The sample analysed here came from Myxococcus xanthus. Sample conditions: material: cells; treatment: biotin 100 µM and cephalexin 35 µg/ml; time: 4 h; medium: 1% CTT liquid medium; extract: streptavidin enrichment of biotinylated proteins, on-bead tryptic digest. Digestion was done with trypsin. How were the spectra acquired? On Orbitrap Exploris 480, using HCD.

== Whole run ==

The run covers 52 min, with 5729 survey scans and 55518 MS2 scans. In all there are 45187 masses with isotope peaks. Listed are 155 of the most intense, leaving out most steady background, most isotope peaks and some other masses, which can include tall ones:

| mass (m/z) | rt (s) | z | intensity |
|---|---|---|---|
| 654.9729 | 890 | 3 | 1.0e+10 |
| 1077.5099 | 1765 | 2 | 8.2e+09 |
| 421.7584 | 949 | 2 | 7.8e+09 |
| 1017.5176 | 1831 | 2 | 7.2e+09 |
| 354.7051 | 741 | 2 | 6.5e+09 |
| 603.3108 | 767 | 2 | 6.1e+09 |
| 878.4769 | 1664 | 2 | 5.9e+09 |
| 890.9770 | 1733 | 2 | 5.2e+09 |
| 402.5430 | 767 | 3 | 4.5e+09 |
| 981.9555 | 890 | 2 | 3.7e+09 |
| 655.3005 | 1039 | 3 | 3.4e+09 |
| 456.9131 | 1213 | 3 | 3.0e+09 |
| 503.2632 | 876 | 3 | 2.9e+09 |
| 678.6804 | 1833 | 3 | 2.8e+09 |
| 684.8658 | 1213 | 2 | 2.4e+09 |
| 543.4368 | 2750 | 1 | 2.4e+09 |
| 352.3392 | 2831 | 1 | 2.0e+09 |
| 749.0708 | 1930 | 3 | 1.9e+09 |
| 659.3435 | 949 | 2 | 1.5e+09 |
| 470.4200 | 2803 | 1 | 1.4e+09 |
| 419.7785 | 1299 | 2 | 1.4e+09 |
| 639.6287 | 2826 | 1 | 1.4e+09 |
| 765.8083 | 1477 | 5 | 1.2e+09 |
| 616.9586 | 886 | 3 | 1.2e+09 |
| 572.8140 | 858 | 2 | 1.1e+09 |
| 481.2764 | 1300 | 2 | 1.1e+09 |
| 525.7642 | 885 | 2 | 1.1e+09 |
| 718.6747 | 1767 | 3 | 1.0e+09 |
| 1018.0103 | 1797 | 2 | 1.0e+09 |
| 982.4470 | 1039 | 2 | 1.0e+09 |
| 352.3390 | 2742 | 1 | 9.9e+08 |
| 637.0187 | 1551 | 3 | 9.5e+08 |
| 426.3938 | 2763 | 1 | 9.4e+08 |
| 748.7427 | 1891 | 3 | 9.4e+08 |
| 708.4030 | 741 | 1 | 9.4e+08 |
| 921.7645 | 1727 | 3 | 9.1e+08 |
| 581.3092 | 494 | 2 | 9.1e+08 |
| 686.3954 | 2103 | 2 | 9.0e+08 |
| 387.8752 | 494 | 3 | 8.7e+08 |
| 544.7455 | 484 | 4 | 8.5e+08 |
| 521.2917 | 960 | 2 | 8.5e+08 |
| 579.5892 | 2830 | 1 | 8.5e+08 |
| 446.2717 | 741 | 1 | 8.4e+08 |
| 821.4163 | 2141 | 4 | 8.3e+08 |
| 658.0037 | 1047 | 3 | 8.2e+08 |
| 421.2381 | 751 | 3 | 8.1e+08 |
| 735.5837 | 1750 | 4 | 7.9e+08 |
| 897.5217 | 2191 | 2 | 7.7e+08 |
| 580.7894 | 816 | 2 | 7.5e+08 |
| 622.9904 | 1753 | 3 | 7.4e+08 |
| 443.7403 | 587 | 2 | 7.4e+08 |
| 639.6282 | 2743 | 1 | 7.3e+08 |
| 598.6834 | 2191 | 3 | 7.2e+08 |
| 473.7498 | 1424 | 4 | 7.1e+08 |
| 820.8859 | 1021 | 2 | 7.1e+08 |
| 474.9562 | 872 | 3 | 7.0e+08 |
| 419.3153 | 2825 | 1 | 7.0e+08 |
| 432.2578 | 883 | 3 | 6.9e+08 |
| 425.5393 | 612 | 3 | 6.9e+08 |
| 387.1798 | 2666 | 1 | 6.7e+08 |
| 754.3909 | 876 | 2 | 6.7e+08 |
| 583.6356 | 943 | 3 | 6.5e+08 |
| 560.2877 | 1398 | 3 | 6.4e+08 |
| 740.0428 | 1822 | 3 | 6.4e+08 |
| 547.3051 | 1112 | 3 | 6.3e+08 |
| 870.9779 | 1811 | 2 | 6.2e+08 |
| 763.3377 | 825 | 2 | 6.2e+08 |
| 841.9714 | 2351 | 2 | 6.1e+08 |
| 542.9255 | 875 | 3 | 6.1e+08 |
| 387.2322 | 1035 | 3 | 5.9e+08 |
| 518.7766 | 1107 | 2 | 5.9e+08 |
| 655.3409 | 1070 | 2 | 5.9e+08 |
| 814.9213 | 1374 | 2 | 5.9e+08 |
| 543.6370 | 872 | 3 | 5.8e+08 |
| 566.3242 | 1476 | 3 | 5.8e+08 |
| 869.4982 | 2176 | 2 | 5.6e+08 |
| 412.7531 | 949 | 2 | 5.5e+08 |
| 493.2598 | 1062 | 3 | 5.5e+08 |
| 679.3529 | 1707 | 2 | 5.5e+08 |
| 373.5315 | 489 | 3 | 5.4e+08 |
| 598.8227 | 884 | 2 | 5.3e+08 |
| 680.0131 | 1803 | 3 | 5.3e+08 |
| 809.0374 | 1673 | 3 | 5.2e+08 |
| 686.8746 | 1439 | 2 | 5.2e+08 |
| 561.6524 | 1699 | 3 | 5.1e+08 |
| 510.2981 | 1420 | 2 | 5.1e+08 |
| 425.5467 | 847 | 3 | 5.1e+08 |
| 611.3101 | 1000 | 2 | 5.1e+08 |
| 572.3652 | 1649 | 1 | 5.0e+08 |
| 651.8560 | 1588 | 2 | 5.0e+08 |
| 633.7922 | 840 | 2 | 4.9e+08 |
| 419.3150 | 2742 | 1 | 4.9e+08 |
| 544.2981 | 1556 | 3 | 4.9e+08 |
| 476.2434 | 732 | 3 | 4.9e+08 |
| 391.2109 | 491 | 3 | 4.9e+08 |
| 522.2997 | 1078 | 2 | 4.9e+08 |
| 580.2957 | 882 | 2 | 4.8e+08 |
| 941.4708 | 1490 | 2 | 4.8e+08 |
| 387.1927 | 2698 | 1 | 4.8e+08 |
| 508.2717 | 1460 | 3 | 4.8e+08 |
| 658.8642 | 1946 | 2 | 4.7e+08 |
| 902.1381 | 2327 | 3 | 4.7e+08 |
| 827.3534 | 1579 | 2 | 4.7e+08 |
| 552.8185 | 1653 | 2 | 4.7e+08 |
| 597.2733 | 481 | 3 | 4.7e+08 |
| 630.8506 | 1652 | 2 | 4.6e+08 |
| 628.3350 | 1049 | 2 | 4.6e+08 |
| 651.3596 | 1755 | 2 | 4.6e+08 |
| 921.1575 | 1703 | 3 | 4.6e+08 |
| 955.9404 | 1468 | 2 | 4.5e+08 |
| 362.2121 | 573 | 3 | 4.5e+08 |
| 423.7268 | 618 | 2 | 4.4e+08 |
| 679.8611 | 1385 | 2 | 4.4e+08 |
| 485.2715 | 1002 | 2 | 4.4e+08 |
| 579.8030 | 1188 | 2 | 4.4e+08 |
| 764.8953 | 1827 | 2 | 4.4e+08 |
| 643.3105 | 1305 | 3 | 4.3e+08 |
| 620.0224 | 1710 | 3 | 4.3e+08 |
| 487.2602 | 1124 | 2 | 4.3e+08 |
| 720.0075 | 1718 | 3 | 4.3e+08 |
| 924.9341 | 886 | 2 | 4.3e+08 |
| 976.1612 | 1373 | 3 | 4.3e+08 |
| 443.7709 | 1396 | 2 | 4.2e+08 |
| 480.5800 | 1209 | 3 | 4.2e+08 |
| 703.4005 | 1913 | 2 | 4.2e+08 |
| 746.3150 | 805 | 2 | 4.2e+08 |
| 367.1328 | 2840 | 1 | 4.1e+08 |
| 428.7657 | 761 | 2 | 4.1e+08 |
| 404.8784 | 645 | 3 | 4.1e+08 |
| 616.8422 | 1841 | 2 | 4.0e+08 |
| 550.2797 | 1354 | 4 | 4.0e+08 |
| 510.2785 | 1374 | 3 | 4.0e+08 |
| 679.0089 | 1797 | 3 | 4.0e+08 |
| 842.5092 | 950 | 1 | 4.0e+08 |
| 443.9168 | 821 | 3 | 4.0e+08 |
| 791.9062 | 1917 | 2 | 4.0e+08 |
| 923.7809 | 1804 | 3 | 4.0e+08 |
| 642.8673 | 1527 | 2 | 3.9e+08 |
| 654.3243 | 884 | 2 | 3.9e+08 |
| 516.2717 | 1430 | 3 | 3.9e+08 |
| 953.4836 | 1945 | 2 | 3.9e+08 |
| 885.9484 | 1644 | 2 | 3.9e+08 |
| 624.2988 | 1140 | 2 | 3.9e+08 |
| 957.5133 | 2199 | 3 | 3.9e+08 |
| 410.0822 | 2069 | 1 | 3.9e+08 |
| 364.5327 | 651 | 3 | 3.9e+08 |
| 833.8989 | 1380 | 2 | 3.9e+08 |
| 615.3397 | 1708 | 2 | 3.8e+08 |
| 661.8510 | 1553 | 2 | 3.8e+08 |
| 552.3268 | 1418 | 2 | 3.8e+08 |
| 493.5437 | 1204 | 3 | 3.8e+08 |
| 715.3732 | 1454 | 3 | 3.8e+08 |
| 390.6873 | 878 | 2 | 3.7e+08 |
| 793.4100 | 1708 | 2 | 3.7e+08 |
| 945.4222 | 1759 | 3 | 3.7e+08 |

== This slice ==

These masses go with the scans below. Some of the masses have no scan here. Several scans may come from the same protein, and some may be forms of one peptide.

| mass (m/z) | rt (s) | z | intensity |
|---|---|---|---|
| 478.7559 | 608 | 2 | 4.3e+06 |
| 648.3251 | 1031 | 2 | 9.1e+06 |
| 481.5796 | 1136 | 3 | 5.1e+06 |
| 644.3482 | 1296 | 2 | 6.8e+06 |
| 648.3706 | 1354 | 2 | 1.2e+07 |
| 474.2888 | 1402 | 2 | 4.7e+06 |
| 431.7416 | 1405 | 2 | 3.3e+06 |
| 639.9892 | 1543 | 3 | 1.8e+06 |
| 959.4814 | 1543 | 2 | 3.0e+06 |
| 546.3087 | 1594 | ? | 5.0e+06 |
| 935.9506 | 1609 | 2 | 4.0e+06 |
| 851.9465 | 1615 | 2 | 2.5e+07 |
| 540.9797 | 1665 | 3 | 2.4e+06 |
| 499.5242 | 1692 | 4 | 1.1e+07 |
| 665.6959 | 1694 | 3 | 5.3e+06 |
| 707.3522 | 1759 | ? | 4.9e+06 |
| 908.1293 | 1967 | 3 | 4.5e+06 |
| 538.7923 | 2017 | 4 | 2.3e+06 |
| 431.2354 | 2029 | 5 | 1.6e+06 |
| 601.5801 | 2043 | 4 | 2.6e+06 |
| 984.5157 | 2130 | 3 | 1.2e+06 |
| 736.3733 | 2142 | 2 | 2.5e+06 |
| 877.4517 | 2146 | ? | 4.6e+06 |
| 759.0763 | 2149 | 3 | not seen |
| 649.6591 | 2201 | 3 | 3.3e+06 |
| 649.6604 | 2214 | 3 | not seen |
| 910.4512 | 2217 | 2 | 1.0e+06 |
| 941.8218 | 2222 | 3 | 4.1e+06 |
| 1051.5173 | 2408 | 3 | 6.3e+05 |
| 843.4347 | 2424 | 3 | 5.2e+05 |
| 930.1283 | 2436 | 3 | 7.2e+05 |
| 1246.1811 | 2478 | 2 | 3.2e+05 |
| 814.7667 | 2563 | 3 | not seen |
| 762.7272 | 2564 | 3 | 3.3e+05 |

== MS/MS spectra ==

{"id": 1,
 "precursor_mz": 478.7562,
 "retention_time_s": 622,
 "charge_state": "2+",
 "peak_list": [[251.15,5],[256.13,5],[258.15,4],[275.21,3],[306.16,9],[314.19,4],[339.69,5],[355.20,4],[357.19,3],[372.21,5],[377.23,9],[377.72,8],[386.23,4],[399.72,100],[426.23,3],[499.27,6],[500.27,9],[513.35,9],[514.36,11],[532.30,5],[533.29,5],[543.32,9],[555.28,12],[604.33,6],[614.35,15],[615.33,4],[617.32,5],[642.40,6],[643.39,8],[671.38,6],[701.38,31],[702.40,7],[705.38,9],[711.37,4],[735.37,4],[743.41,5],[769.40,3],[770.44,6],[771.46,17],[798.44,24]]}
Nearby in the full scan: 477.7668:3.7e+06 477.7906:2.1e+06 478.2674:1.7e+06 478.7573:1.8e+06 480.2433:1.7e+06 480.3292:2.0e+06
Annotated peaks:
y6 614.35
y7 701.38
y8 798.44
y8++ 399.72
b3 256.13
y3-H2O 355.20
y9-H2O++ 426.23
int. PSAGIE 555.28
Call: SAPSAGIEPK [high]
Source protein: Polyketide synthase type I (MXAN_3462, Q1D6R4)

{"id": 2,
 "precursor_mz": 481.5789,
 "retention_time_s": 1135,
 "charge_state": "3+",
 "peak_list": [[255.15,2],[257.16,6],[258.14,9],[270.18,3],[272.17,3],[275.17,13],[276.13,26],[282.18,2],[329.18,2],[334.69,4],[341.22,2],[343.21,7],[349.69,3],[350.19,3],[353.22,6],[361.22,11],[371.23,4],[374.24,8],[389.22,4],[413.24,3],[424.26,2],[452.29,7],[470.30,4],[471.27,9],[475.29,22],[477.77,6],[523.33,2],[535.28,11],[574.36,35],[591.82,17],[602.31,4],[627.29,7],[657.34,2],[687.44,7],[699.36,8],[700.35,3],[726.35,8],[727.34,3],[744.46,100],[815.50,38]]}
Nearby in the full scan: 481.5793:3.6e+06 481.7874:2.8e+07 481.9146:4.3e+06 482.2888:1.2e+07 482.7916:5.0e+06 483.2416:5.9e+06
Annotated peaks:
y2 272.17
y3 343.21
y4 471.27
y5 602.31
y6 699.36
y6++ 350.19
y8++ 477.77
y9++ 535.28
y10++ 591.82
y11++ 657.34
y2-NH3 255.15
b5-H2O 627.29
b6-NH3 727.34
Call: EMLDRVPMQAPR [very high]
Source protein: Polyketide synthase type I (MXAN_3462, Q1D6R4)
Probably mixed in: FAGLVTVQK/2 at m/z 481.79, with y2 275.17, b3 276.13, y3 374.24, b4 389.22, y4 475.29, y5 574.36, y6 687.44, y7 744.46, y8 815.50

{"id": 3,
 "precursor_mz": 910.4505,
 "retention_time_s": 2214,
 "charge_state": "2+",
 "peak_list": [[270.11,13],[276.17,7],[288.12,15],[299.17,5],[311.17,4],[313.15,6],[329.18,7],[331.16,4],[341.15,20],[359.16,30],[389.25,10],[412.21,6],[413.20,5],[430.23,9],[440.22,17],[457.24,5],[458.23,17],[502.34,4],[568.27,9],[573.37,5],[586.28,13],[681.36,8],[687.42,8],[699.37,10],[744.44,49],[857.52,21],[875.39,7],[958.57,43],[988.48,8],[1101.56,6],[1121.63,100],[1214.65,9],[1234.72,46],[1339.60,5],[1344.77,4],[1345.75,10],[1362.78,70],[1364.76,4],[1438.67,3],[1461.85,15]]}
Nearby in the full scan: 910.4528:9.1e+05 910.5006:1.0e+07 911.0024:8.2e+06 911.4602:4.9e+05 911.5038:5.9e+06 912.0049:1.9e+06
Annotated peaks:
y7 875.39
y8 988.48
y9 1101.56
y10 1214.65
Call: DFDQVLLLTYEGYSR with an M+1 precursor [moderate]
Source protein: Polyketide synthase type I (MXAN_3462, Q1D6R4), if the peptide is right

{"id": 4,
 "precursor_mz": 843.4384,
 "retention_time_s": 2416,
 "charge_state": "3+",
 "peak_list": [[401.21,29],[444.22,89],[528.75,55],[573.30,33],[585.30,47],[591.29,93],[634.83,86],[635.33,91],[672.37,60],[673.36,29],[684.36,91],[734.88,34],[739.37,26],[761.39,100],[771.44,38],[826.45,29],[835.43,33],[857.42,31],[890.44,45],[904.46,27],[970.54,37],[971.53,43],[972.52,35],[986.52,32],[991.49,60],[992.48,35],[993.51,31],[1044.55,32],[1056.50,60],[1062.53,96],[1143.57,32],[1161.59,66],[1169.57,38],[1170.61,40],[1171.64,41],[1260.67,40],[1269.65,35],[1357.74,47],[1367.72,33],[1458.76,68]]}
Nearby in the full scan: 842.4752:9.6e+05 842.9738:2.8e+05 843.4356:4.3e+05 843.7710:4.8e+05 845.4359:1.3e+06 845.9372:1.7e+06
Annotated peaks:
y4 444.22
y5 591.29
y7 761.39
y8 890.44
y9 991.49
y10 1062.53
y11 1161.59
y12 1260.67
y19++ 993.51
b10 1056.50
b10++ 528.75
b11 1169.57
b11++ 585.30
b12++ 634.83
b13 1367.72
b13++ 684.36
y11-H2O 1143.57
b18-NH3++ 904.46
b12++ isotope 635.33
Call: SREGIPSEAELVVVATEGLFPDGR [high]
Source protein: Polyketide synthase type I (MXAN_3462, Q1D6R4)

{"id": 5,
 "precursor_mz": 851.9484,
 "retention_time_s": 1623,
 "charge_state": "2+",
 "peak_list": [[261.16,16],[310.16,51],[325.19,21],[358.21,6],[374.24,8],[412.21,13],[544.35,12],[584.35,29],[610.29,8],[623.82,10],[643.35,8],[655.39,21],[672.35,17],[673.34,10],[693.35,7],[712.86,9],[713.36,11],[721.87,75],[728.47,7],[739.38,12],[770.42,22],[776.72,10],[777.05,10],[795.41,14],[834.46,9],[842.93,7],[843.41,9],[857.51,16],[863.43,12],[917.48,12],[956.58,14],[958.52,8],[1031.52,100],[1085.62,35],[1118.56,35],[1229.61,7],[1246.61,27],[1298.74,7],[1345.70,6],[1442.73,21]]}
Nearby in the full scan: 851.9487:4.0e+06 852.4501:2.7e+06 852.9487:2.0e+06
Annotated peaks:
y6 584.35
y7 655.39
y8 770.42
y9 917.48
y10 1031.52
y11 1118.56
y12 1246.61
y12++ 623.82
y13 1345.70
y13++ 673.34
y14 1442.73
y14++ 721.87
y15++ 795.41
b2 261.16
b3 358.21
y12-NH3 1229.61
y14-H2O++ 712.86
y14-NH3++ 713.36
p-H2O++ 842.93
int. PVQ 325.19
Call: LFPVQSNFDAPGAALR [low]; else IFPVQSNFDAPGAALR [low]
Mass alone cannot separate the I and L versions.
Source protein: Polyketide synthase type I (MXAN_3462, Q1D6R4)
Probably mixed in: TSSENVEVEALGINLK/2 at m/z 851.95, with y3 374.24, y5 544.35, y9 956.58, y10 1085.62

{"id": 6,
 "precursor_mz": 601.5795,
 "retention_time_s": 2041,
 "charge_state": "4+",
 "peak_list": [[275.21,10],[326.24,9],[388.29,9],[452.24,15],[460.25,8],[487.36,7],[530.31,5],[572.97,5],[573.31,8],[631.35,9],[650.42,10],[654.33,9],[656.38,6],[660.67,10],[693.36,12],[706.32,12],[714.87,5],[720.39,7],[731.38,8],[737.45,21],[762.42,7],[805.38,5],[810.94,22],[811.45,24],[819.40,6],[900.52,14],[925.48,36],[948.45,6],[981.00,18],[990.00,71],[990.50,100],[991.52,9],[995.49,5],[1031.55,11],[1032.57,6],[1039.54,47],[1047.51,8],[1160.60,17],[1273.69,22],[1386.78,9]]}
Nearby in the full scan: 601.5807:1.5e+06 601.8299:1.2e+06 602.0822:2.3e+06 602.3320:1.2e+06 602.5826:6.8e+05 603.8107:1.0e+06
Annotated peaks:
y2 275.21
y3 388.29
y4 487.36
y5 650.42
y6 737.45
y7 900.52
y8 1031.55
y9 1160.60
y10 1273.69
y11 1386.78
y12++ 762.42
y13++ 810.94
y15++ 925.48
y16++ 990.00
y17++ 1039.54
y17+++ 693.36
b3 326.24
y16-H2O++ 981.00
y13++ isotope 811.45
y16++ isotope 990.50
Call: VLIVEDNPHIIEMYSYVLKK [very high]
Source protein: Response regulator (BHS09_05580, A0AAE6KQW3)

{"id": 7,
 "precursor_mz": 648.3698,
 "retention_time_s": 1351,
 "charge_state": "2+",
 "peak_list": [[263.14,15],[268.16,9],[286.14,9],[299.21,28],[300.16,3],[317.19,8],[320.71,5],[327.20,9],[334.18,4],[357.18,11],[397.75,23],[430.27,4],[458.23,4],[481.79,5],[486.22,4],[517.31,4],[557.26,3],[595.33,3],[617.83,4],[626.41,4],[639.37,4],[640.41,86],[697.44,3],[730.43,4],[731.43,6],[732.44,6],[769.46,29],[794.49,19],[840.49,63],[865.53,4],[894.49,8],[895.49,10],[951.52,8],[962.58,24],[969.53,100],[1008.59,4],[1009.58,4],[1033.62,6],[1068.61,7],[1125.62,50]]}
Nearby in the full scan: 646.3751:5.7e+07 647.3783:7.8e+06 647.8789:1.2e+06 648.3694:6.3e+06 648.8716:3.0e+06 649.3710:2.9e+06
Annotated peaks:
y3 317.19
y4 430.27
y6 640.41
y6++ 320.71
y7 769.46
y8 840.49
y9 969.53
y10 1068.61
y11 1125.62
b4 327.20
y9-H2O 951.52
a4 299.21
p-H2O++ 639.37
int. GVE 286.14
int. VEA 300.16
int. GVEA 357.18
Call: AVGVEAEPLLAAR [very high]
Source protein: Polyketide synthase type I (MXAN_3462, Q1D6R4)

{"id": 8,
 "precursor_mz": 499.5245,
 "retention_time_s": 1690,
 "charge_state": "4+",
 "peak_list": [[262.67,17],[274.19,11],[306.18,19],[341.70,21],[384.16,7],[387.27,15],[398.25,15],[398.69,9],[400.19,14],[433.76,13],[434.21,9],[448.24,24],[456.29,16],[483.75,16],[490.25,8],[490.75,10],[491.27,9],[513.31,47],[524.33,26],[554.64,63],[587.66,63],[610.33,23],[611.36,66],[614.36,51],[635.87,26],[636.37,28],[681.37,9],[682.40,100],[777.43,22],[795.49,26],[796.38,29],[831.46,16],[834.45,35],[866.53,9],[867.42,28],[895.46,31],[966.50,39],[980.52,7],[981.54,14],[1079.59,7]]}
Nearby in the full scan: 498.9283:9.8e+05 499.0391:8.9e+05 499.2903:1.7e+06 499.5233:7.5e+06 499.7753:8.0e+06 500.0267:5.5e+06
Annotated peaks:
y2 274.19
y3 387.27
y4 524.33
y4++ 262.67
y5 611.36
y5++ 306.18
y6 682.40
y6++ 341.70
y7 795.49
y7++ 398.25
y8 866.53
y8++ 433.76
y9 981.54
y9++ 491.27
y16++ 831.46
y16+++ 554.64
y17+++ 587.66
Call: AYVGGRPELADALASHLVR [very high]
Source protein: Polyketide synthase type I (MXAN_3462, Q1D6R4)

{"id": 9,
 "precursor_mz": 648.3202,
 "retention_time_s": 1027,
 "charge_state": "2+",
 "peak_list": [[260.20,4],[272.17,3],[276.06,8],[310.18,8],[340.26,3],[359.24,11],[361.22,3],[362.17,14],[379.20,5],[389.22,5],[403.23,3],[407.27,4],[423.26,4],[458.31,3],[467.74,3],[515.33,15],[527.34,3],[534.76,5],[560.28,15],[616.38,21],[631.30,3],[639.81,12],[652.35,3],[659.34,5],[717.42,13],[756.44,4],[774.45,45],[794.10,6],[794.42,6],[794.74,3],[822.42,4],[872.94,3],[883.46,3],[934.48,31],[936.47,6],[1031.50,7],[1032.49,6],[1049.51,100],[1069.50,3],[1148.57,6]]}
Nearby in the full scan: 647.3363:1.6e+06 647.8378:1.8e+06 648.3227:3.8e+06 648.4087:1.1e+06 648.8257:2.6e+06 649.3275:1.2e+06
Annotated peaks:
y3 359.24
y4 458.31
y5 515.33
y6 616.38
y7 717.42
y8 774.45
y9 934.48
y9++ 467.74
y10 1049.51
y11 1148.57
b3 362.17
y8-H2O 756.44
y10-H2O 1031.50
b10-H2O 1032.49
p-NH3++ 639.81
int. DC[Carbamidomethyl] 276.06
Call: FVDC[Carbamidomethyl]GTTGVLAR [high]
Source protein: Polyketide synthase type I (MXAN_3462, Q1D6R4)

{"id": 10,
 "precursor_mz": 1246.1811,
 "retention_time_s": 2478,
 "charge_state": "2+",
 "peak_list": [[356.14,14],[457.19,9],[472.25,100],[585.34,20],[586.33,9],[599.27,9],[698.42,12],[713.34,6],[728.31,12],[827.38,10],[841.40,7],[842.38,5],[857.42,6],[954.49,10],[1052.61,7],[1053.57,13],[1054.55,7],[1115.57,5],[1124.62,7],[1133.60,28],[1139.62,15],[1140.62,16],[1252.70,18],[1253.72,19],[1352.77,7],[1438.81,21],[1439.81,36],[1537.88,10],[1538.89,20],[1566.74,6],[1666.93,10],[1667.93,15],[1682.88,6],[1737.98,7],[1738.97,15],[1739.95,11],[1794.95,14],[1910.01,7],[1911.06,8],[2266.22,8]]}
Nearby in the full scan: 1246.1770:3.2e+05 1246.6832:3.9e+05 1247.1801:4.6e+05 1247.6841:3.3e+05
Annotated peaks:
y4 472.25
y5 585.34
y6 698.42
y7 1052.61
y8 1139.62
y9 1252.70
y11 1438.81
y12 1537.88
y13 1666.93
y14 1737.98
y16 1910.01
b9 954.49
int. PEE 356.14
int. PEETAA 599.27
y8 isotope 1140.62
y11 isotope 1439.81
y13 isotope 1667.93
Call: IIPEETAAEVSVISK[Biotin]LLPAER [high]
Source protein: Polyketide synthase type I (MXAN_3462, Q1D6R4)

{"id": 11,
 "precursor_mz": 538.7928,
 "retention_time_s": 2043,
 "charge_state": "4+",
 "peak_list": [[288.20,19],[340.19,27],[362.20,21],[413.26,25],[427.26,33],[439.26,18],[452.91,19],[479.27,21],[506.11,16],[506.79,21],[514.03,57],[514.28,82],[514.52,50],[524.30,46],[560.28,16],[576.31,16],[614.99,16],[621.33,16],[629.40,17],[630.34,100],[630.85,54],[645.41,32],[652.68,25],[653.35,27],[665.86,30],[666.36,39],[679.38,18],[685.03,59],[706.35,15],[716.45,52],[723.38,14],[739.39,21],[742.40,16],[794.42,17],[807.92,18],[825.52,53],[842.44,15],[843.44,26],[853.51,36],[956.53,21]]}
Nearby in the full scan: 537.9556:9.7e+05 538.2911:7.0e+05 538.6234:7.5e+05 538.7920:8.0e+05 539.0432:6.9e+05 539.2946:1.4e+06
Annotated peaks:
y2 288.20
y5 645.41
y6 716.45
y7 853.51
y7++ 427.26
y9++ 524.30
y11++ 630.34
y12++ 665.86
y13++ 739.39
y14++ 807.92
y16+++ 614.99
y17+++ 652.68
y18+++ 685.03
y18++++ 514.03
b4 439.26
y11-H2O++ 621.33
int. PLE 340.19
int. PLEVH 576.31
int. PLEVHF 723.38
y18++++ isotope 514.28
y18++++ 2nd isotope 514.52
y12++ isotope 666.36
Call: VPLEVHFAPDGHHALLMLR [very high]
Source protein: Response regulator (BHS09_05580, A0AAE6KQW3)

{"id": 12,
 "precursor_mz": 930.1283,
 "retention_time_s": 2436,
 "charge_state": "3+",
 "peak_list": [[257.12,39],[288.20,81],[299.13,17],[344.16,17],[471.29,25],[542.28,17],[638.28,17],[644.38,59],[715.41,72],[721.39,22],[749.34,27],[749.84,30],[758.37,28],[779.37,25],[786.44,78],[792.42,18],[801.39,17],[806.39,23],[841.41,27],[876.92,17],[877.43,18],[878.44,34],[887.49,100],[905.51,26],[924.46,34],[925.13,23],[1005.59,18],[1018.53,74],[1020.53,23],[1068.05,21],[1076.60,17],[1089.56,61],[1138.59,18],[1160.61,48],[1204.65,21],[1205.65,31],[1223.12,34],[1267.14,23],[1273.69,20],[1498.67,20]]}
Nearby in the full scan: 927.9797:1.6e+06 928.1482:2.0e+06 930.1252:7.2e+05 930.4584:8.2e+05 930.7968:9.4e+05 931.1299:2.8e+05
Annotated peaks:
y2 288.20
y6 644.38
y7 715.41
y8 786.44
y9 887.49
y10 1018.53
y11 1089.56
y12 1160.61
y13 1273.69
y24++ 1223.12
b3 257.12
b4 344.16
y15-H2O++ 721.39
b7-NH3 638.28
b15-NH3 1498.67
b15-H2O++ 749.34
b15-NH3++ 749.84
b16-NH3++ 806.39
b17-H2O++ 841.41
b18-H2O++ 876.92
p-NH3+++ 924.46
Call: QGASPDVFVGHSFGEIAAMTAAGALDLR [high]
Source protein: Polyketide synthase type I (MXAN_3462, Q1D6R4)

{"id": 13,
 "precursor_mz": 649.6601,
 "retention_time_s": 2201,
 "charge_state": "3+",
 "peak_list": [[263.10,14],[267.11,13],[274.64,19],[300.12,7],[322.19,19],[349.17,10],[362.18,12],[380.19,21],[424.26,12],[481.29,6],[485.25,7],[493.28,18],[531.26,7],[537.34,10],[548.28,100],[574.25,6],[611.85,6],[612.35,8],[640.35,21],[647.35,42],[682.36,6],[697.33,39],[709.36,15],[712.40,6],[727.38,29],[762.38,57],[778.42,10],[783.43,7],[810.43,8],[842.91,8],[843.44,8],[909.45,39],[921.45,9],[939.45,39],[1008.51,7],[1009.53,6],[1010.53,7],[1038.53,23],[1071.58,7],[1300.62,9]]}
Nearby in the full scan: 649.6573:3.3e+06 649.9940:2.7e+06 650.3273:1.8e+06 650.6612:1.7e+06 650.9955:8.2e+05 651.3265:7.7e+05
Annotated peaks:
y2 322.19
y4 548.28
y4++ 274.64
y5 647.35
y6 762.38
y7 909.45
y8 1008.51
b2 267.11
b3 380.19
b4 493.28
b5 640.35
b6 727.38
b8 939.45
b9 1038.53
b11 1300.62
y4-NH3 531.26
b6-H2O 709.36
b8-H2O 921.45
a5 612.35
a9 1010.53
int. FD 263.10
int. SPD 300.12
int. PDVFD 574.25
Call: EHLLFSPDVFDVPEFR [very high]
Source protein: Polyketide synthase type I (MXAN_3462, Q1D6R4)

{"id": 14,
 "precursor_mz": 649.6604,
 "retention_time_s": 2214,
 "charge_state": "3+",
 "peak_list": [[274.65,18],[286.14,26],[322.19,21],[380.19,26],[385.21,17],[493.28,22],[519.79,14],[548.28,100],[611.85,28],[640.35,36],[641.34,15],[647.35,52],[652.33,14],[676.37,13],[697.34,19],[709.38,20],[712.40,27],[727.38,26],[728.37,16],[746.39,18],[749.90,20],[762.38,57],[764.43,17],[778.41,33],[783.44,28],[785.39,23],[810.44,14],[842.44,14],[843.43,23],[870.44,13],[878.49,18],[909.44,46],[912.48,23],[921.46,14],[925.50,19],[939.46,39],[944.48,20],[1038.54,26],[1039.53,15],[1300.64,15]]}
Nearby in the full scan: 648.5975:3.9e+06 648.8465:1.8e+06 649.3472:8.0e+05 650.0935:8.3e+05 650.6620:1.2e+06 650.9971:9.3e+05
The same precursor as scan 13 and at about the same time. The peaks in common include scan 13's b6, b8, y2, y4, y4++, y5, y6 and y7.
Annotated peaks:
y2 322.19
y4 548.28
y4++ 274.65
y5 647.35
y6 762.38
y7 909.44
b3 380.19
b4 493.28
b5 640.35
b6 727.38
b8 939.46
b8-H2O 921.46
Call: EHLLFSPDVFDVPEFR [very high]
Source protein: Polyketide synthase type I (MXAN_3462, Q1D6R4)

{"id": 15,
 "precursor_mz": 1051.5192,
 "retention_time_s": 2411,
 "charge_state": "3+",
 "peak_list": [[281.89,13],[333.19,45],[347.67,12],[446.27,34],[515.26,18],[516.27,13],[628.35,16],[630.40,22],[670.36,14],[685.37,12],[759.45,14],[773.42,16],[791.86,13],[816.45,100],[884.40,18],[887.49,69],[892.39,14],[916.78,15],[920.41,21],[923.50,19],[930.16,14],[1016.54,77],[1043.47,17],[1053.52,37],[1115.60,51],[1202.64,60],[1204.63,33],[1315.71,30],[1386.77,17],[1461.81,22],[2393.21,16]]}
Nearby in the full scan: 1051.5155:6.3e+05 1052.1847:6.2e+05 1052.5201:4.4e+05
Annotated peaks:
y3 333.19
y4 446.27
y6 630.40
y7 759.45
y8 816.45
y9 887.49
y10 1016.54
y11 1115.60
y12 1202.64
y13 1315.71
y14 1386.77
b4 515.26
b5 628.35
b6 685.37
Call: IQC[Carbamidomethyl]LLGSTAEGSAEYDAALSVEAGEALLSAR [high]
Source protein: Polyketide synthase type I (MXAN_3462, Q1D6R4)

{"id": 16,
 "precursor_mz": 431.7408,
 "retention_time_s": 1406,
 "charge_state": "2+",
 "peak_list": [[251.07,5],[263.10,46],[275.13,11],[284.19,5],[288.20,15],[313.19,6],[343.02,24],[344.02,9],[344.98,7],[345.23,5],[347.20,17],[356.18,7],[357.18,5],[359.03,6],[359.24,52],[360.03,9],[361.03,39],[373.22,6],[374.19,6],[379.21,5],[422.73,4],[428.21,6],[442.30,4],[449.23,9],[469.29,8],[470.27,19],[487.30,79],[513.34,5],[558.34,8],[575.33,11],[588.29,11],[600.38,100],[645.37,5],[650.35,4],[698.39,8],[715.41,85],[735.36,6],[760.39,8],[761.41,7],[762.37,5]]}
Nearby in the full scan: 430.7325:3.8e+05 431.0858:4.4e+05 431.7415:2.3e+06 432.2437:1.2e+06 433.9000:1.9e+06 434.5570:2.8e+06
Annotated peaks:
y2 288.20
y3 359.24
y4 487.30
y5 600.38
y6 715.41
b2 263.10
y4-H2O 469.29
y4-NH3 470.27
p-H2O++ 422.73
int. LQA 313.19
int. DLQA 428.21
Call: FDLQALR [very high]
Source protein: Polyketide synthase type I (MXAN_3462, Q1D6R4)
Probably mixed in: KVTLALVTHDAGGLTAR/4 at m/z 431.50, with y3 347.20, b4 442.30, b5 513.34, y8 760.39

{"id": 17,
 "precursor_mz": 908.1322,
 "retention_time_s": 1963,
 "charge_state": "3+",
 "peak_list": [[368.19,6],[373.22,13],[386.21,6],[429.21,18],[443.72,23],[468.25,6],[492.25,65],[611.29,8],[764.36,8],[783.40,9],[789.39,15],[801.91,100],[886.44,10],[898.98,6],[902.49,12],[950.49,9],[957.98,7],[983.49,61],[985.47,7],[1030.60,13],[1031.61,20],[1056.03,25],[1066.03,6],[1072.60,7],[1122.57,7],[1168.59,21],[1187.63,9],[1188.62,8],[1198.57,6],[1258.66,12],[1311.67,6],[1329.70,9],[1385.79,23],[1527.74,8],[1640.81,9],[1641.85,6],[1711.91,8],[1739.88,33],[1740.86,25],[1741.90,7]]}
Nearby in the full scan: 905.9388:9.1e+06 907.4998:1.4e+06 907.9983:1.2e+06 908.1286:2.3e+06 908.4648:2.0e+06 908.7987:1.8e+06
Annotated peaks:
y3 373.22
y7 789.39
y8 886.44
y8++ 443.72
y9 983.49
y9++ 492.25
y19++ 1066.03
y20++ 1122.57
b13 1527.74
b13++ 764.36
b14 1640.81
b15 1739.88
Call: TYTLLTGYVRDEDLVPPPGFDPTR [high]
Source protein: Polyketide synthase type I (MXAN_3462, Q1D6R4)

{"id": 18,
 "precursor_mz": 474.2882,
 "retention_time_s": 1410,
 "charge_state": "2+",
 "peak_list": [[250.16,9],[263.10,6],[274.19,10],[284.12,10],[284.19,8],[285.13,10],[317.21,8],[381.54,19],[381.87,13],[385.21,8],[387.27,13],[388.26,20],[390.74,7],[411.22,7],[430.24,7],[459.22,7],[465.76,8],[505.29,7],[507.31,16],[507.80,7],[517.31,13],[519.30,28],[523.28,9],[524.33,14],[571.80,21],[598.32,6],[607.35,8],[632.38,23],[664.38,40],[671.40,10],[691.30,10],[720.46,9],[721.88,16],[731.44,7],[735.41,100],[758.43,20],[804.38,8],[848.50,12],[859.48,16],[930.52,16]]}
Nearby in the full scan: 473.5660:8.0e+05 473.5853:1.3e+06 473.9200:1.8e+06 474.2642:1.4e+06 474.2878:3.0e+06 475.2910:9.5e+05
Annotated peaks:
y4 517.31
y5 664.38
y6 735.41
y7 848.50
b3 284.19
Call: VLAFTLQR [very high]
Source protein: Polyketide synthase type I (MXAN_3462, Q1D6R4)

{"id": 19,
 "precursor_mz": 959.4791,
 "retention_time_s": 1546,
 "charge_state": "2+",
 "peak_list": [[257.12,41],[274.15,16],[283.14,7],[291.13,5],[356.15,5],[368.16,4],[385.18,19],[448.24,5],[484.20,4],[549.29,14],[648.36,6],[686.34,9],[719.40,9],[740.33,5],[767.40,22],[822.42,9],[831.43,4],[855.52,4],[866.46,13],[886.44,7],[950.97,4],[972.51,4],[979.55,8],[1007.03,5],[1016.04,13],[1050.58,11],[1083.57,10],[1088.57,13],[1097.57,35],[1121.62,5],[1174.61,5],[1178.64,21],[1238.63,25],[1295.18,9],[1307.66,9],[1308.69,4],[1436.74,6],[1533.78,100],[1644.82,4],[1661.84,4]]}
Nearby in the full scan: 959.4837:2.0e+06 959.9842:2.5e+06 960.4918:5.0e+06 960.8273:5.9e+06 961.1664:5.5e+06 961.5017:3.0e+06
Annotated peaks:
y4 448.24
y5 549.29
y6 648.36
y7 719.40
y8 866.46
y9 979.55
y10 1050.58
y11 1121.62
y12 1178.64
y13 1307.66
y14 1436.74
y15 1533.78
y15++ 767.40
y16 1661.84
y16++ 831.43
b3 257.12
b4 385.18
b7 740.33
y16-NH3 1644.82
y16-H2O++ 822.42
y17-H2O++ 886.44
b4-NH3 368.16
p-NH3++ 950.97
int. PEE 356.15
int. QPEE 484.20
Call: GAQQPEEGAALFAVTTAEK [very high]
Source protein: Polyketide synthase type I (MXAN_3462, Q1D6R4)

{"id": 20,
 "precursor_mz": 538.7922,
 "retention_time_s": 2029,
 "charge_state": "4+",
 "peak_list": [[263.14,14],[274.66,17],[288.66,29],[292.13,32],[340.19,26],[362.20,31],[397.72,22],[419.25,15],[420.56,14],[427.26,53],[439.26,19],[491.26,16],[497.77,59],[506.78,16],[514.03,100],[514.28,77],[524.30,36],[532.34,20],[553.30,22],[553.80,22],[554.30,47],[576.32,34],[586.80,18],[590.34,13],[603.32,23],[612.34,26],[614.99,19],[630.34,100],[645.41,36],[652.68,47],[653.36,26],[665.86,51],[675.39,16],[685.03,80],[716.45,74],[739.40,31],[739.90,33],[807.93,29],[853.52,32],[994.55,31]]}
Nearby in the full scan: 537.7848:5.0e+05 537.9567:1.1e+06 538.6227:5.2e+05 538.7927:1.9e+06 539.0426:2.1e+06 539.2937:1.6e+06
The same precursor as scan 11 and at about the same time. Shared peaks include that scan's y11++, y12++, y13++, y14++, y16+++, y17+++, y18+++ and y18++++.
Annotated peaks:
y3 419.25
y4 532.34
y5 645.41
y6 716.45
y7 853.52
y7++ 427.26
y9++ 524.30
y11++ 630.34
y11+++ 420.56
y12++ 665.86
y13++ 739.40
y14++ 807.93
y16+++ 614.99
y17+++ 652.68
y18+++ 685.03
y18++++ 514.03
b4 439.26
b6 675.39
b10++ 553.30
int. PLE 340.19
int. PLEVH 576.32
y18++++ isotope 514.28
b10++ isotope 553.80
y13++ isotope 739.90
Call: VPLEVHFAPDGHHALLMLR [very high]
Source protein: Response regulator (BHS09_05580, A0AAE6KQW3)

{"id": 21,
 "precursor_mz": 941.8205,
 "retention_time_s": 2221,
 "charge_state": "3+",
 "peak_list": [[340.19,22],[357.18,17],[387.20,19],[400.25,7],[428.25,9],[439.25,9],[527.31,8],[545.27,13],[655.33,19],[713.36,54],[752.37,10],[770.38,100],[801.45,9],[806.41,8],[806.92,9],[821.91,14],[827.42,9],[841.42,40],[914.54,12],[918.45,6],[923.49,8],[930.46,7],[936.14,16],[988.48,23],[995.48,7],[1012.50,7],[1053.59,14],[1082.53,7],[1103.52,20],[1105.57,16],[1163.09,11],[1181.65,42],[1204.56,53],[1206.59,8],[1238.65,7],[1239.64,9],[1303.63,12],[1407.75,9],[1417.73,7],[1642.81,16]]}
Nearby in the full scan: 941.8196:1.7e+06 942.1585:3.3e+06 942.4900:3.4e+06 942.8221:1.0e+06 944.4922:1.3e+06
Annotated peaks:
y3 387.20
y5 545.27
y7 713.36
y7++ 357.18
y8 770.38
y9 841.42
y10 988.48
y11 1103.52
y12 1204.56
y13 1303.63
y16 1642.81
y16++ 821.91
b5 428.25
b9 827.42
b11 1053.59
b12 1181.65
b14 1407.75
y8-H2O 752.37
b10-NH3 923.49
a5 400.25
p-NH3+++ 936.14
int. PEL 340.19
int. PELV 439.25
int. PELVTD 655.33
Call: GISGIVDQGLLQPELVTDFAGPAGTPDR [very high]
Source protein: Polyketide synthase type I (MXAN_3462, Q1D6R4)

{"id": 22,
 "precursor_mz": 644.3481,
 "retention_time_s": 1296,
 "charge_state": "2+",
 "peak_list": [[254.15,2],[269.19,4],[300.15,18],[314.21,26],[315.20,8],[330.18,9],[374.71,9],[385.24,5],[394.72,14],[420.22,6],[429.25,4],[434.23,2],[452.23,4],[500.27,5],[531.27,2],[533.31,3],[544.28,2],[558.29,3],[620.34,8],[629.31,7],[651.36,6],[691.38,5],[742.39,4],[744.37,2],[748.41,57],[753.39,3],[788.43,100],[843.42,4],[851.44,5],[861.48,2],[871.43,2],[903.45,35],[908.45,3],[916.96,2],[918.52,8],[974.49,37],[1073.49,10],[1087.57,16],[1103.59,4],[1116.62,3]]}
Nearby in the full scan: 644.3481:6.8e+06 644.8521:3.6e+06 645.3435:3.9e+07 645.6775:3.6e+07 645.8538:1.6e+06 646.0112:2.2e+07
Annotated peaks:
y4 420.22
y5 533.31
y6 620.34
y7 691.38
y8 788.43
y8++ 394.72
y9 903.45
y9++ 452.23
y10 974.49
y11 1087.57
b3 314.21
b4 385.24
b5 500.27
int. LAD 300.15
Call: SLLADPASLGTSR [very high]
Source protein: Polyketide synthase type I (MXAN_3462, Q1D6R4)
Probably mixed in: VMVVVSDTGQGIPPEHLR/3 at m/z 645.34, with b3 330.18, b4 429.25, y5 651.36, y6 748.41, y8 918.52, y10 1103.59

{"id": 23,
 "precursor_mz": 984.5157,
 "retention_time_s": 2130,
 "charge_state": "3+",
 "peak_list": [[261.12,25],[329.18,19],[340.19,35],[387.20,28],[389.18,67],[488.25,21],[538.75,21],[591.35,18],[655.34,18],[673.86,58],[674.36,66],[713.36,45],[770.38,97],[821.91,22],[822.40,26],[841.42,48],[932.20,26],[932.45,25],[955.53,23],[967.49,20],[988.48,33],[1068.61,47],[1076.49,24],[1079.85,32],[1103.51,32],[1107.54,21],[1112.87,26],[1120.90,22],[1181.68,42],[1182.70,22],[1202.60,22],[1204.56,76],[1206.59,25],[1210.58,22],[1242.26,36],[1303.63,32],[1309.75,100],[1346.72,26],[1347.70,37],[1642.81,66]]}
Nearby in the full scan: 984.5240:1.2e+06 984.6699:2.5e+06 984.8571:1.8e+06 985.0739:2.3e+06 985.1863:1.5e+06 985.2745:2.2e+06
Against scan 21, this peptide measures about 128.09 Da heavier. Shared peaks include scan 21's y8, y9, y10, y11, y12, y13, y16 and y16++. Moved by the same mass: that scan's b9 to 955.53 (b10 here), b11 to 1181.68 (b12 here), b12 to 1309.75 (b13 here).
Annotated peaks:
y3 387.20
y4 488.25
y7 713.36
y8 770.38
y9 841.42
y10 988.48
y11 1103.51
y12 1204.56
y13 1303.63
y16 1642.81
y16++ 821.91
b10 955.53
b11 1068.61
b12 1181.68
b12++ 591.35
b13 1309.75
int. PEL 340.19
Call: KGISGIVDQGLLQPELVTDFAGPAGTPDR [high]
Source protein: Polyketide synthase type I (MXAN_3462, Q1D6R4)

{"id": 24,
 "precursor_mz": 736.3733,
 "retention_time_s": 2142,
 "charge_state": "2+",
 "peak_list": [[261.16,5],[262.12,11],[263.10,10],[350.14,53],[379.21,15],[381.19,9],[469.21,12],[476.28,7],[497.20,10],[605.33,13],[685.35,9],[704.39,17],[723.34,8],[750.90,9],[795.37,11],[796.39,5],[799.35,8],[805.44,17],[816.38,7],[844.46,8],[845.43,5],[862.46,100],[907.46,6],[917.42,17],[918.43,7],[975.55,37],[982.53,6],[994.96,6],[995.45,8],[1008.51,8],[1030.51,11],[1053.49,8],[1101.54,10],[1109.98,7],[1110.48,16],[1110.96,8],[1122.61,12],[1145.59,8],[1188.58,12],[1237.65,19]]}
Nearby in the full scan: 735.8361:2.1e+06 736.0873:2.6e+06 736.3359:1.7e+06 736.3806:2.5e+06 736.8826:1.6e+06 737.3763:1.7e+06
Annotated peaks:
y4 476.28
y5 605.33
y6 704.39
y7 805.44
y8 862.46
y9 975.55
y10 1122.61
y11 1237.65
b3 350.14
b4 497.20
y8-H2O 844.46
y8-NH3 845.43
a4 469.21
int. FL 261.16
int. FD 263.10
Call: SFDFLGTVETLSR [very high]
Source protein: Polyketide synthase type I (MXAN_3462, Q1D6R4)
Probably mixed in: GFGFIAQDDGGADVFC[Carbamidomethyl]HHTAIQTDGFR/4 at m/z 735.58, with b3 262.12, y3 379.21, y8 907.46, y9 1008.51

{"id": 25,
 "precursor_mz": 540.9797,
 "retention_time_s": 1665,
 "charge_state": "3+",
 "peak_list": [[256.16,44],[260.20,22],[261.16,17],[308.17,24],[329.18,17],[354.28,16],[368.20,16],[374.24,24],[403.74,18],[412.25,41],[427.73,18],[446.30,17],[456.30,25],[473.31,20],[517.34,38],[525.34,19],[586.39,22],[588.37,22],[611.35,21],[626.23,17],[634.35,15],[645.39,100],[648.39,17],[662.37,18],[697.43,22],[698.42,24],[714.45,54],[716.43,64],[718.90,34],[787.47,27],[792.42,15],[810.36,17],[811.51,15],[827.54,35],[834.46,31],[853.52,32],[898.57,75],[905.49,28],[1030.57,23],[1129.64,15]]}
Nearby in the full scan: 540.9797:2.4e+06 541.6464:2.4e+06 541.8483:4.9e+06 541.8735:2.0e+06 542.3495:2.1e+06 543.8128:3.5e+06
Annotated peaks:
y2 260.20
y4 446.30
y5 517.34
y6 588.37
y7 645.39
y8 716.43
y9 787.47
y11 1030.57
y12 1129.64
y14++ 662.37
y15++ 718.90
b7 648.39
b8 834.46
b9 905.49
y8-H2O 698.42
int. IGH 308.17
int. AASV 329.18
Call: ALIGHVGWAAGAASVIK [very high]
Source protein: Polyketide synthase type I (MXAN_3462, Q1D6R4)
Probably mixed in: ALAIQLVINK/2 at m/z 541.85, with b3 256.16, y2 261.16, y3 374.24, y4 473.31, y5 586.39, y6 714.45, y7 827.54, y8 898.57

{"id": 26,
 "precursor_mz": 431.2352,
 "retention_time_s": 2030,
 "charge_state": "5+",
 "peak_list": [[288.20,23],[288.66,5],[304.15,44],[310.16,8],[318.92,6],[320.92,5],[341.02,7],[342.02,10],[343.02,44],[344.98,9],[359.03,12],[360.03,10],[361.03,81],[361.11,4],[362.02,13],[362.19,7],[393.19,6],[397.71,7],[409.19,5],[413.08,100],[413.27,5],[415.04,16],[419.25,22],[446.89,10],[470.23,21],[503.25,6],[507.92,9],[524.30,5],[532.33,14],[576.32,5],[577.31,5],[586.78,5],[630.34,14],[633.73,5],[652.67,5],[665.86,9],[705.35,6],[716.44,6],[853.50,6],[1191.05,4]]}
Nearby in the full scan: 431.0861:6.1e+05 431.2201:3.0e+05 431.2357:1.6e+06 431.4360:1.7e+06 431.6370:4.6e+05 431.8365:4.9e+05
The same neutral mass as scan 20, at another charge and at about the same time. The peaks in common include scan 20's y3, y4, y6, y7, y9++, y11++, y12++ and y17+++.
Annotated peaks:
y2 288.20
y3 419.25
y4 532.33
y6 716.44
y7 853.50
y9++ 524.30
y11++ 630.34
y12++ 665.86
y17+++ 652.67
b14+++ 503.25
Call: VPLEVHFAPDGHHALLMLR [very high]
Source protein: Response regulator (BHS09_05580, A0AAE6KQW3)

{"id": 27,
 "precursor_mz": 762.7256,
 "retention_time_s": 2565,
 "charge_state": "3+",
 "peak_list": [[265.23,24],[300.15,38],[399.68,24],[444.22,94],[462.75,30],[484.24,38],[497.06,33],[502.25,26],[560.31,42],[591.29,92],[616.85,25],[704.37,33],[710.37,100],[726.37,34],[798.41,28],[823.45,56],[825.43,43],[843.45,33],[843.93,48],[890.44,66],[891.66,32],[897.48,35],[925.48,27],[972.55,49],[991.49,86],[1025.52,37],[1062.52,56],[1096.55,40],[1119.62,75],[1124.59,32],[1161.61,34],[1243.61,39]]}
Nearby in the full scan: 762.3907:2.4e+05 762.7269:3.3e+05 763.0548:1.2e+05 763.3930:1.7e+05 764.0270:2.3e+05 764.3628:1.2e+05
Annotated peaks:
y4 444.22
y5 591.29
y6 704.37
y8 890.44
y9 991.49
y10 1062.52
y11 1161.61
b3 300.15
b5 484.24
b10 1025.52
b11 1124.59
y12-NH3 1243.61
Call: EGIPSEAELVVVATEGLFPDGR with an M+1 precursor [high]
Source protein: Polyketide synthase type I (MXAN_3462, Q1D6R4)

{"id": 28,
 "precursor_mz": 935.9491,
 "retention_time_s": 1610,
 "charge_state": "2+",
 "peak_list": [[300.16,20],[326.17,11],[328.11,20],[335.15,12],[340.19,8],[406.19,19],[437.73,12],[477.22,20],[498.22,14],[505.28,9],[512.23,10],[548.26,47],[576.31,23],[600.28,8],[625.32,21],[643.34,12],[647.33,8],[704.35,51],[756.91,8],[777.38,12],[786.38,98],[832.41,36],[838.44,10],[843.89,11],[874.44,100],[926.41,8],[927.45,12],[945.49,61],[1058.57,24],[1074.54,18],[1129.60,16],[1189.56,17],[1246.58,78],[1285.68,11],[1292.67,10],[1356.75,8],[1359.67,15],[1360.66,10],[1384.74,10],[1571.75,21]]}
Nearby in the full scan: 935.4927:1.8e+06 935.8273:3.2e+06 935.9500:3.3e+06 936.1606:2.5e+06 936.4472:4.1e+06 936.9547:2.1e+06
Annotated peaks:
y2 335.15
y3 406.19
y4 477.22
y5 548.26
y6 647.33
y7 704.35
y8 832.41
y9 945.49
y10 1074.54
y11 1189.56
y12 1246.58
y13 1359.67
y15 1571.75
y15++ 786.38
y16++ 843.89
b3 300.16
b5 512.23
b6 625.32
b9 926.41
p-NH3++ 927.45
int. LDP 326.17
int. DPD 328.11
int. PDLGD 498.22
Call: ALDPDLGDELQGVAAAC[Carbamidomethyl]R [very high]
Source protein: Polyketide synthase type I (MXAN_3462, Q1D6R4)

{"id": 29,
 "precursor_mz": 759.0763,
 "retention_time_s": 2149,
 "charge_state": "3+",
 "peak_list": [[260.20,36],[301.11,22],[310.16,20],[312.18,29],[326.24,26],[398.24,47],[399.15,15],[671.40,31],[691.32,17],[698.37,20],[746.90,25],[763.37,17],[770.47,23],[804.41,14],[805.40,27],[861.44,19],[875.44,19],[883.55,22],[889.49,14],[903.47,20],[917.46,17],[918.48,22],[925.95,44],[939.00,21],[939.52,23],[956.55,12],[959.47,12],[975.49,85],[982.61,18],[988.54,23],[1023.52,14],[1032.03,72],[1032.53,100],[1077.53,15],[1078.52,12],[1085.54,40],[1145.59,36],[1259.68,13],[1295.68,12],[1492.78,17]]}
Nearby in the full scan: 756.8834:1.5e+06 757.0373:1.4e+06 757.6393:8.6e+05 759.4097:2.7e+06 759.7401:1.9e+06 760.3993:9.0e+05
Compared with scan 6, the neutral mass is about 128.08 Da lighter. Recurring here: that scan's b3. Moved by the same mass, divided by the ion's charge: scan 6's y8 to 903.47 (y7 here), y10 to 1145.59 (y9 here), y12++ to 698.37 (y11++ here), y13++ to 746.90 (y12++ here), y15++ to 861.44 (y14++ here).
Annotated peaks:
y2 260.20
y7 903.47
y9 1145.59
y11++ 698.37
y12 1492.78
y12++ 746.90
y14++ 861.44
y15++ 925.95
y16++ 975.49
y17++ 1032.03
b3 326.24
y17-NH3++ 1023.52
y17++ isotope 1032.53
Call: VLIVEDNPHIIEMYSYVLK [very high]
Source protein: Response regulator (BHS09_05580, A0AAE6KQW3)

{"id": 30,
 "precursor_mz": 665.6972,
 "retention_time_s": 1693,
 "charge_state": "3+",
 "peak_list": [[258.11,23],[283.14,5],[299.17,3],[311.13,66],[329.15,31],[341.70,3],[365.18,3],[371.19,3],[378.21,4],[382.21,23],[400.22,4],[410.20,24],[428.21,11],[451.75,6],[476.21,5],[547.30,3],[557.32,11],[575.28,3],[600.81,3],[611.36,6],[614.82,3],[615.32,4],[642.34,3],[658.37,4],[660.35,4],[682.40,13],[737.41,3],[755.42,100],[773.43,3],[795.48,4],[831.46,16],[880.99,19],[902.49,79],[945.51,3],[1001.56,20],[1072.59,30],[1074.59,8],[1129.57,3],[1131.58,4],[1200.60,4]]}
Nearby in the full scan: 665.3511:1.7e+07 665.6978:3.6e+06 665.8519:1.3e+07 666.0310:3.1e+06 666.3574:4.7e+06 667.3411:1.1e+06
The same neutral mass as scan 8, at another charge and at about the same time. Shared peaks include that scan's y5, y6, y6++, y7 and y16++.
Annotated peaks:
y5 611.36
y6 682.40
y6++ 341.70
y7 795.48
y16++ 831.46
y17++ 880.99
b11 1129.57
b12 1200.60
b12++ 600.81
int. LADA 371.19
Call: AYVGGRPELADALASHLVR [high]
Source protein: Polyketide synthase type I (MXAN_3462, Q1D6R4)
Probably mixed in: EQAVFPTPWVR/2 at m/z 665.35, with b2 258.11, b3 329.15, b4 428.21, b5 575.28, y5 658.37, y6 755.42, y7 902.49, y8 1001.56, y9 1072.59

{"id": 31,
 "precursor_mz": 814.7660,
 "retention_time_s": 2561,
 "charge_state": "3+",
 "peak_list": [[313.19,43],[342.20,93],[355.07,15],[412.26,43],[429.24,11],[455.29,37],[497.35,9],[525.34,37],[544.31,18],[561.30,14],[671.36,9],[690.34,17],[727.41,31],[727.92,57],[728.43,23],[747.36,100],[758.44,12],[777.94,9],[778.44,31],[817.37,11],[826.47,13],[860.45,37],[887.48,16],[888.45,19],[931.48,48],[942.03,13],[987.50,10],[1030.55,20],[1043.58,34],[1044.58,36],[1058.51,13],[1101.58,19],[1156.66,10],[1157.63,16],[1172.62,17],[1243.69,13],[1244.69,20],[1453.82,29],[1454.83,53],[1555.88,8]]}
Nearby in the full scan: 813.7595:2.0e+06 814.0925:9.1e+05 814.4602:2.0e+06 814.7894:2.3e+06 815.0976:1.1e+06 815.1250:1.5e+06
Annotated peaks:
y5 561.30
y6 690.34
y7 747.36
y8 860.45
y9 931.48
y10 1030.55
y11 1101.58
y12 1172.62
b3 313.19
b4 412.26
b5 525.34
a5 497.35
Call: ALQVLPDDFGTLAAVALGESEAVR [high]
Source protein: Polyketide synthase type I (MXAN_3462, Q1D6R4)

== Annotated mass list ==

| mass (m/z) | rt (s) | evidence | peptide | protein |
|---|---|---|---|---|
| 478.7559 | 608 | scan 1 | SAPSAGIEPK | Polyketide synthase type I (Q1D6R4) |
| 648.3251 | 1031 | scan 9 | FVDC[Carbamidomethyl]GTTGVLAR | Polyketide synthase type I (Q1D6R4) |
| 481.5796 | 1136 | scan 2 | EMLDRVPMQAPR | Polyketide synthase type I (Q1D6R4) |
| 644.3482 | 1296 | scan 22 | SLLADPASLGTSR | Polyketide synthase type I (Q1D6R4) |
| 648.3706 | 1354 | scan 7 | AVGVEAEPLLAAR | Polyketide synthase type I (Q1D6R4) |
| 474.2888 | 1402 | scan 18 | VLAFTLQR | Polyketide synthase type I (Q1D6R4) |
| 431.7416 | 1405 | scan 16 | FDLQALR | Polyketide synthase type I (Q1D6R4) |
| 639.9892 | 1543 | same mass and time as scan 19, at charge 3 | GAQQPEEGAALFAVTTAEK | Polyketide synthase type I (Q1D6R4) |
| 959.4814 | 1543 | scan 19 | GAQQPEEGAALFAVTTAEK | Polyketide synthase type I (Q1D6R4) |
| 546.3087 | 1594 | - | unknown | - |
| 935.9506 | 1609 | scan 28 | ALDPDLGDELQGVAAAC[Carbamidomethyl]R | Polyketide synthase type I (Q1D6R4) |
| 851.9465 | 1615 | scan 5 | LFPVQSNFDAPGAALR (I or L uncertain) | Polyketide synthase type I (Q1D6R4) |
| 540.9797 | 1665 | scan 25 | ALIGHVGWAAGAASVIK | Polyketide synthase type I (Q1D6R4) |
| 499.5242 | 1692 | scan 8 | AYVGGRPELADALASHLVR | Polyketide synthase type I (Q1D6R4) |
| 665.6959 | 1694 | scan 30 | AYVGGRPELADALASHLVR | Polyketide synthase type I (Q1D6R4) |
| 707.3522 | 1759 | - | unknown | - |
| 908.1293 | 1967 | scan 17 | TYTLLTGYVRDEDLVPPPGFDPTR | Polyketide synthase type I (Q1D6R4) |
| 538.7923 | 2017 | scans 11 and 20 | VPLEVHFAPDGHHALLMLR | Response regulator (A0AAE6KQW3) |
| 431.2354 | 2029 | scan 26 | VPLEVHFAPDGHHALLMLR | Response regulator (A0AAE6KQW3) |
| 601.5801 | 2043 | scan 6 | VLIVEDNPHIIEMYSYVLKK | Response regulator (A0AAE6KQW3) |
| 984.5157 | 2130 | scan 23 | KGISGIVDQGLLQPELVTDFAGPAGTPDR | Polyketide synthase type I (Q1D6R4) |
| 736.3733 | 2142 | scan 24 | SFDFLGTVETLSR | Polyketide synthase type I (Q1D6R4) |
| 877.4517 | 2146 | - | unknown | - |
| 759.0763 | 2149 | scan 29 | VLIVEDNPHIIEMYSYVLK | Response regulator (A0AAE6KQW3) |
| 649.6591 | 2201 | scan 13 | EHLLFSPDVFDVPEFR | Polyketide synthase type I (Q1D6R4) |
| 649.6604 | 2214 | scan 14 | EHLLFSPDVFDVPEFR | Polyketide synthase type I (Q1D6R4) |
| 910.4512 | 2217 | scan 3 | DFDQVLLLTYEGYSR with an M+1 precursor (uncertain) | Polyketide synthase type I (Q1D6R4), if the peptide is right |
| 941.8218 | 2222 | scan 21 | GISGIVDQGLLQPELVTDFAGPAGTPDR | Polyketide synthase type I (Q1D6R4) |
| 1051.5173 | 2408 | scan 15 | IQC[Carbamidomethyl]LLGSTAEGSAEYDAALSVEAGEALLSAR | Polyketide synthase type I (Q1D6R4) |
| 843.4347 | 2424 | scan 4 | SREGIPSEAELVVVATEGLFPDGR | Polyketide synthase type I (Q1D6R4) |
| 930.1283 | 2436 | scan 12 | QGASPDVFVGHSFGEIAAMTAAGALDLR | Polyketide synthase type I (Q1D6R4) |
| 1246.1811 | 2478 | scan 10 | IIPEETAAEVSVISK[Biotin]LLPAER | Polyketide synthase type I (Q1D6R4) |
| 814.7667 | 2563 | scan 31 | ALQVLPDDFGTLAAVALGESEAVR | Polyketide synthase type I (Q1D6R4) |
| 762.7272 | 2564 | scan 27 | EGIPSEAELVVVATEGLFPDGR with an M+1 precursor | Polyketide synthase type I (Q1D6R4) |

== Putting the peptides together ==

- Scans 1, 2, 4, 5, 7, 8, 9, 10, 12, 13, 14, 15, 16, 17, 18, 19, 21, 22, 23, 24, 25, 27, 28, 30 and 31: 23 peptides of Polyketide synthase type I (MXAN_3462, Q1D6R4). These scans cover residues 35-50, 173-185, 231-261, 295-322, 334-357, 424-435, 446-477, 483-494, 499-529, 566-618, 651-681, 901-917, 926-941, 994-1017, 1032-1038, 1101-1108 and 1211-1229 of its 2216 residues. Scan 3 may belong here too.
- Scans 6, 11, 20, 26 and 29: 3 peptides of Response regulator (BHS09_05580, A0AAE6KQW3). These scans cover residues 123-142 and 152-170 of its 249 residues.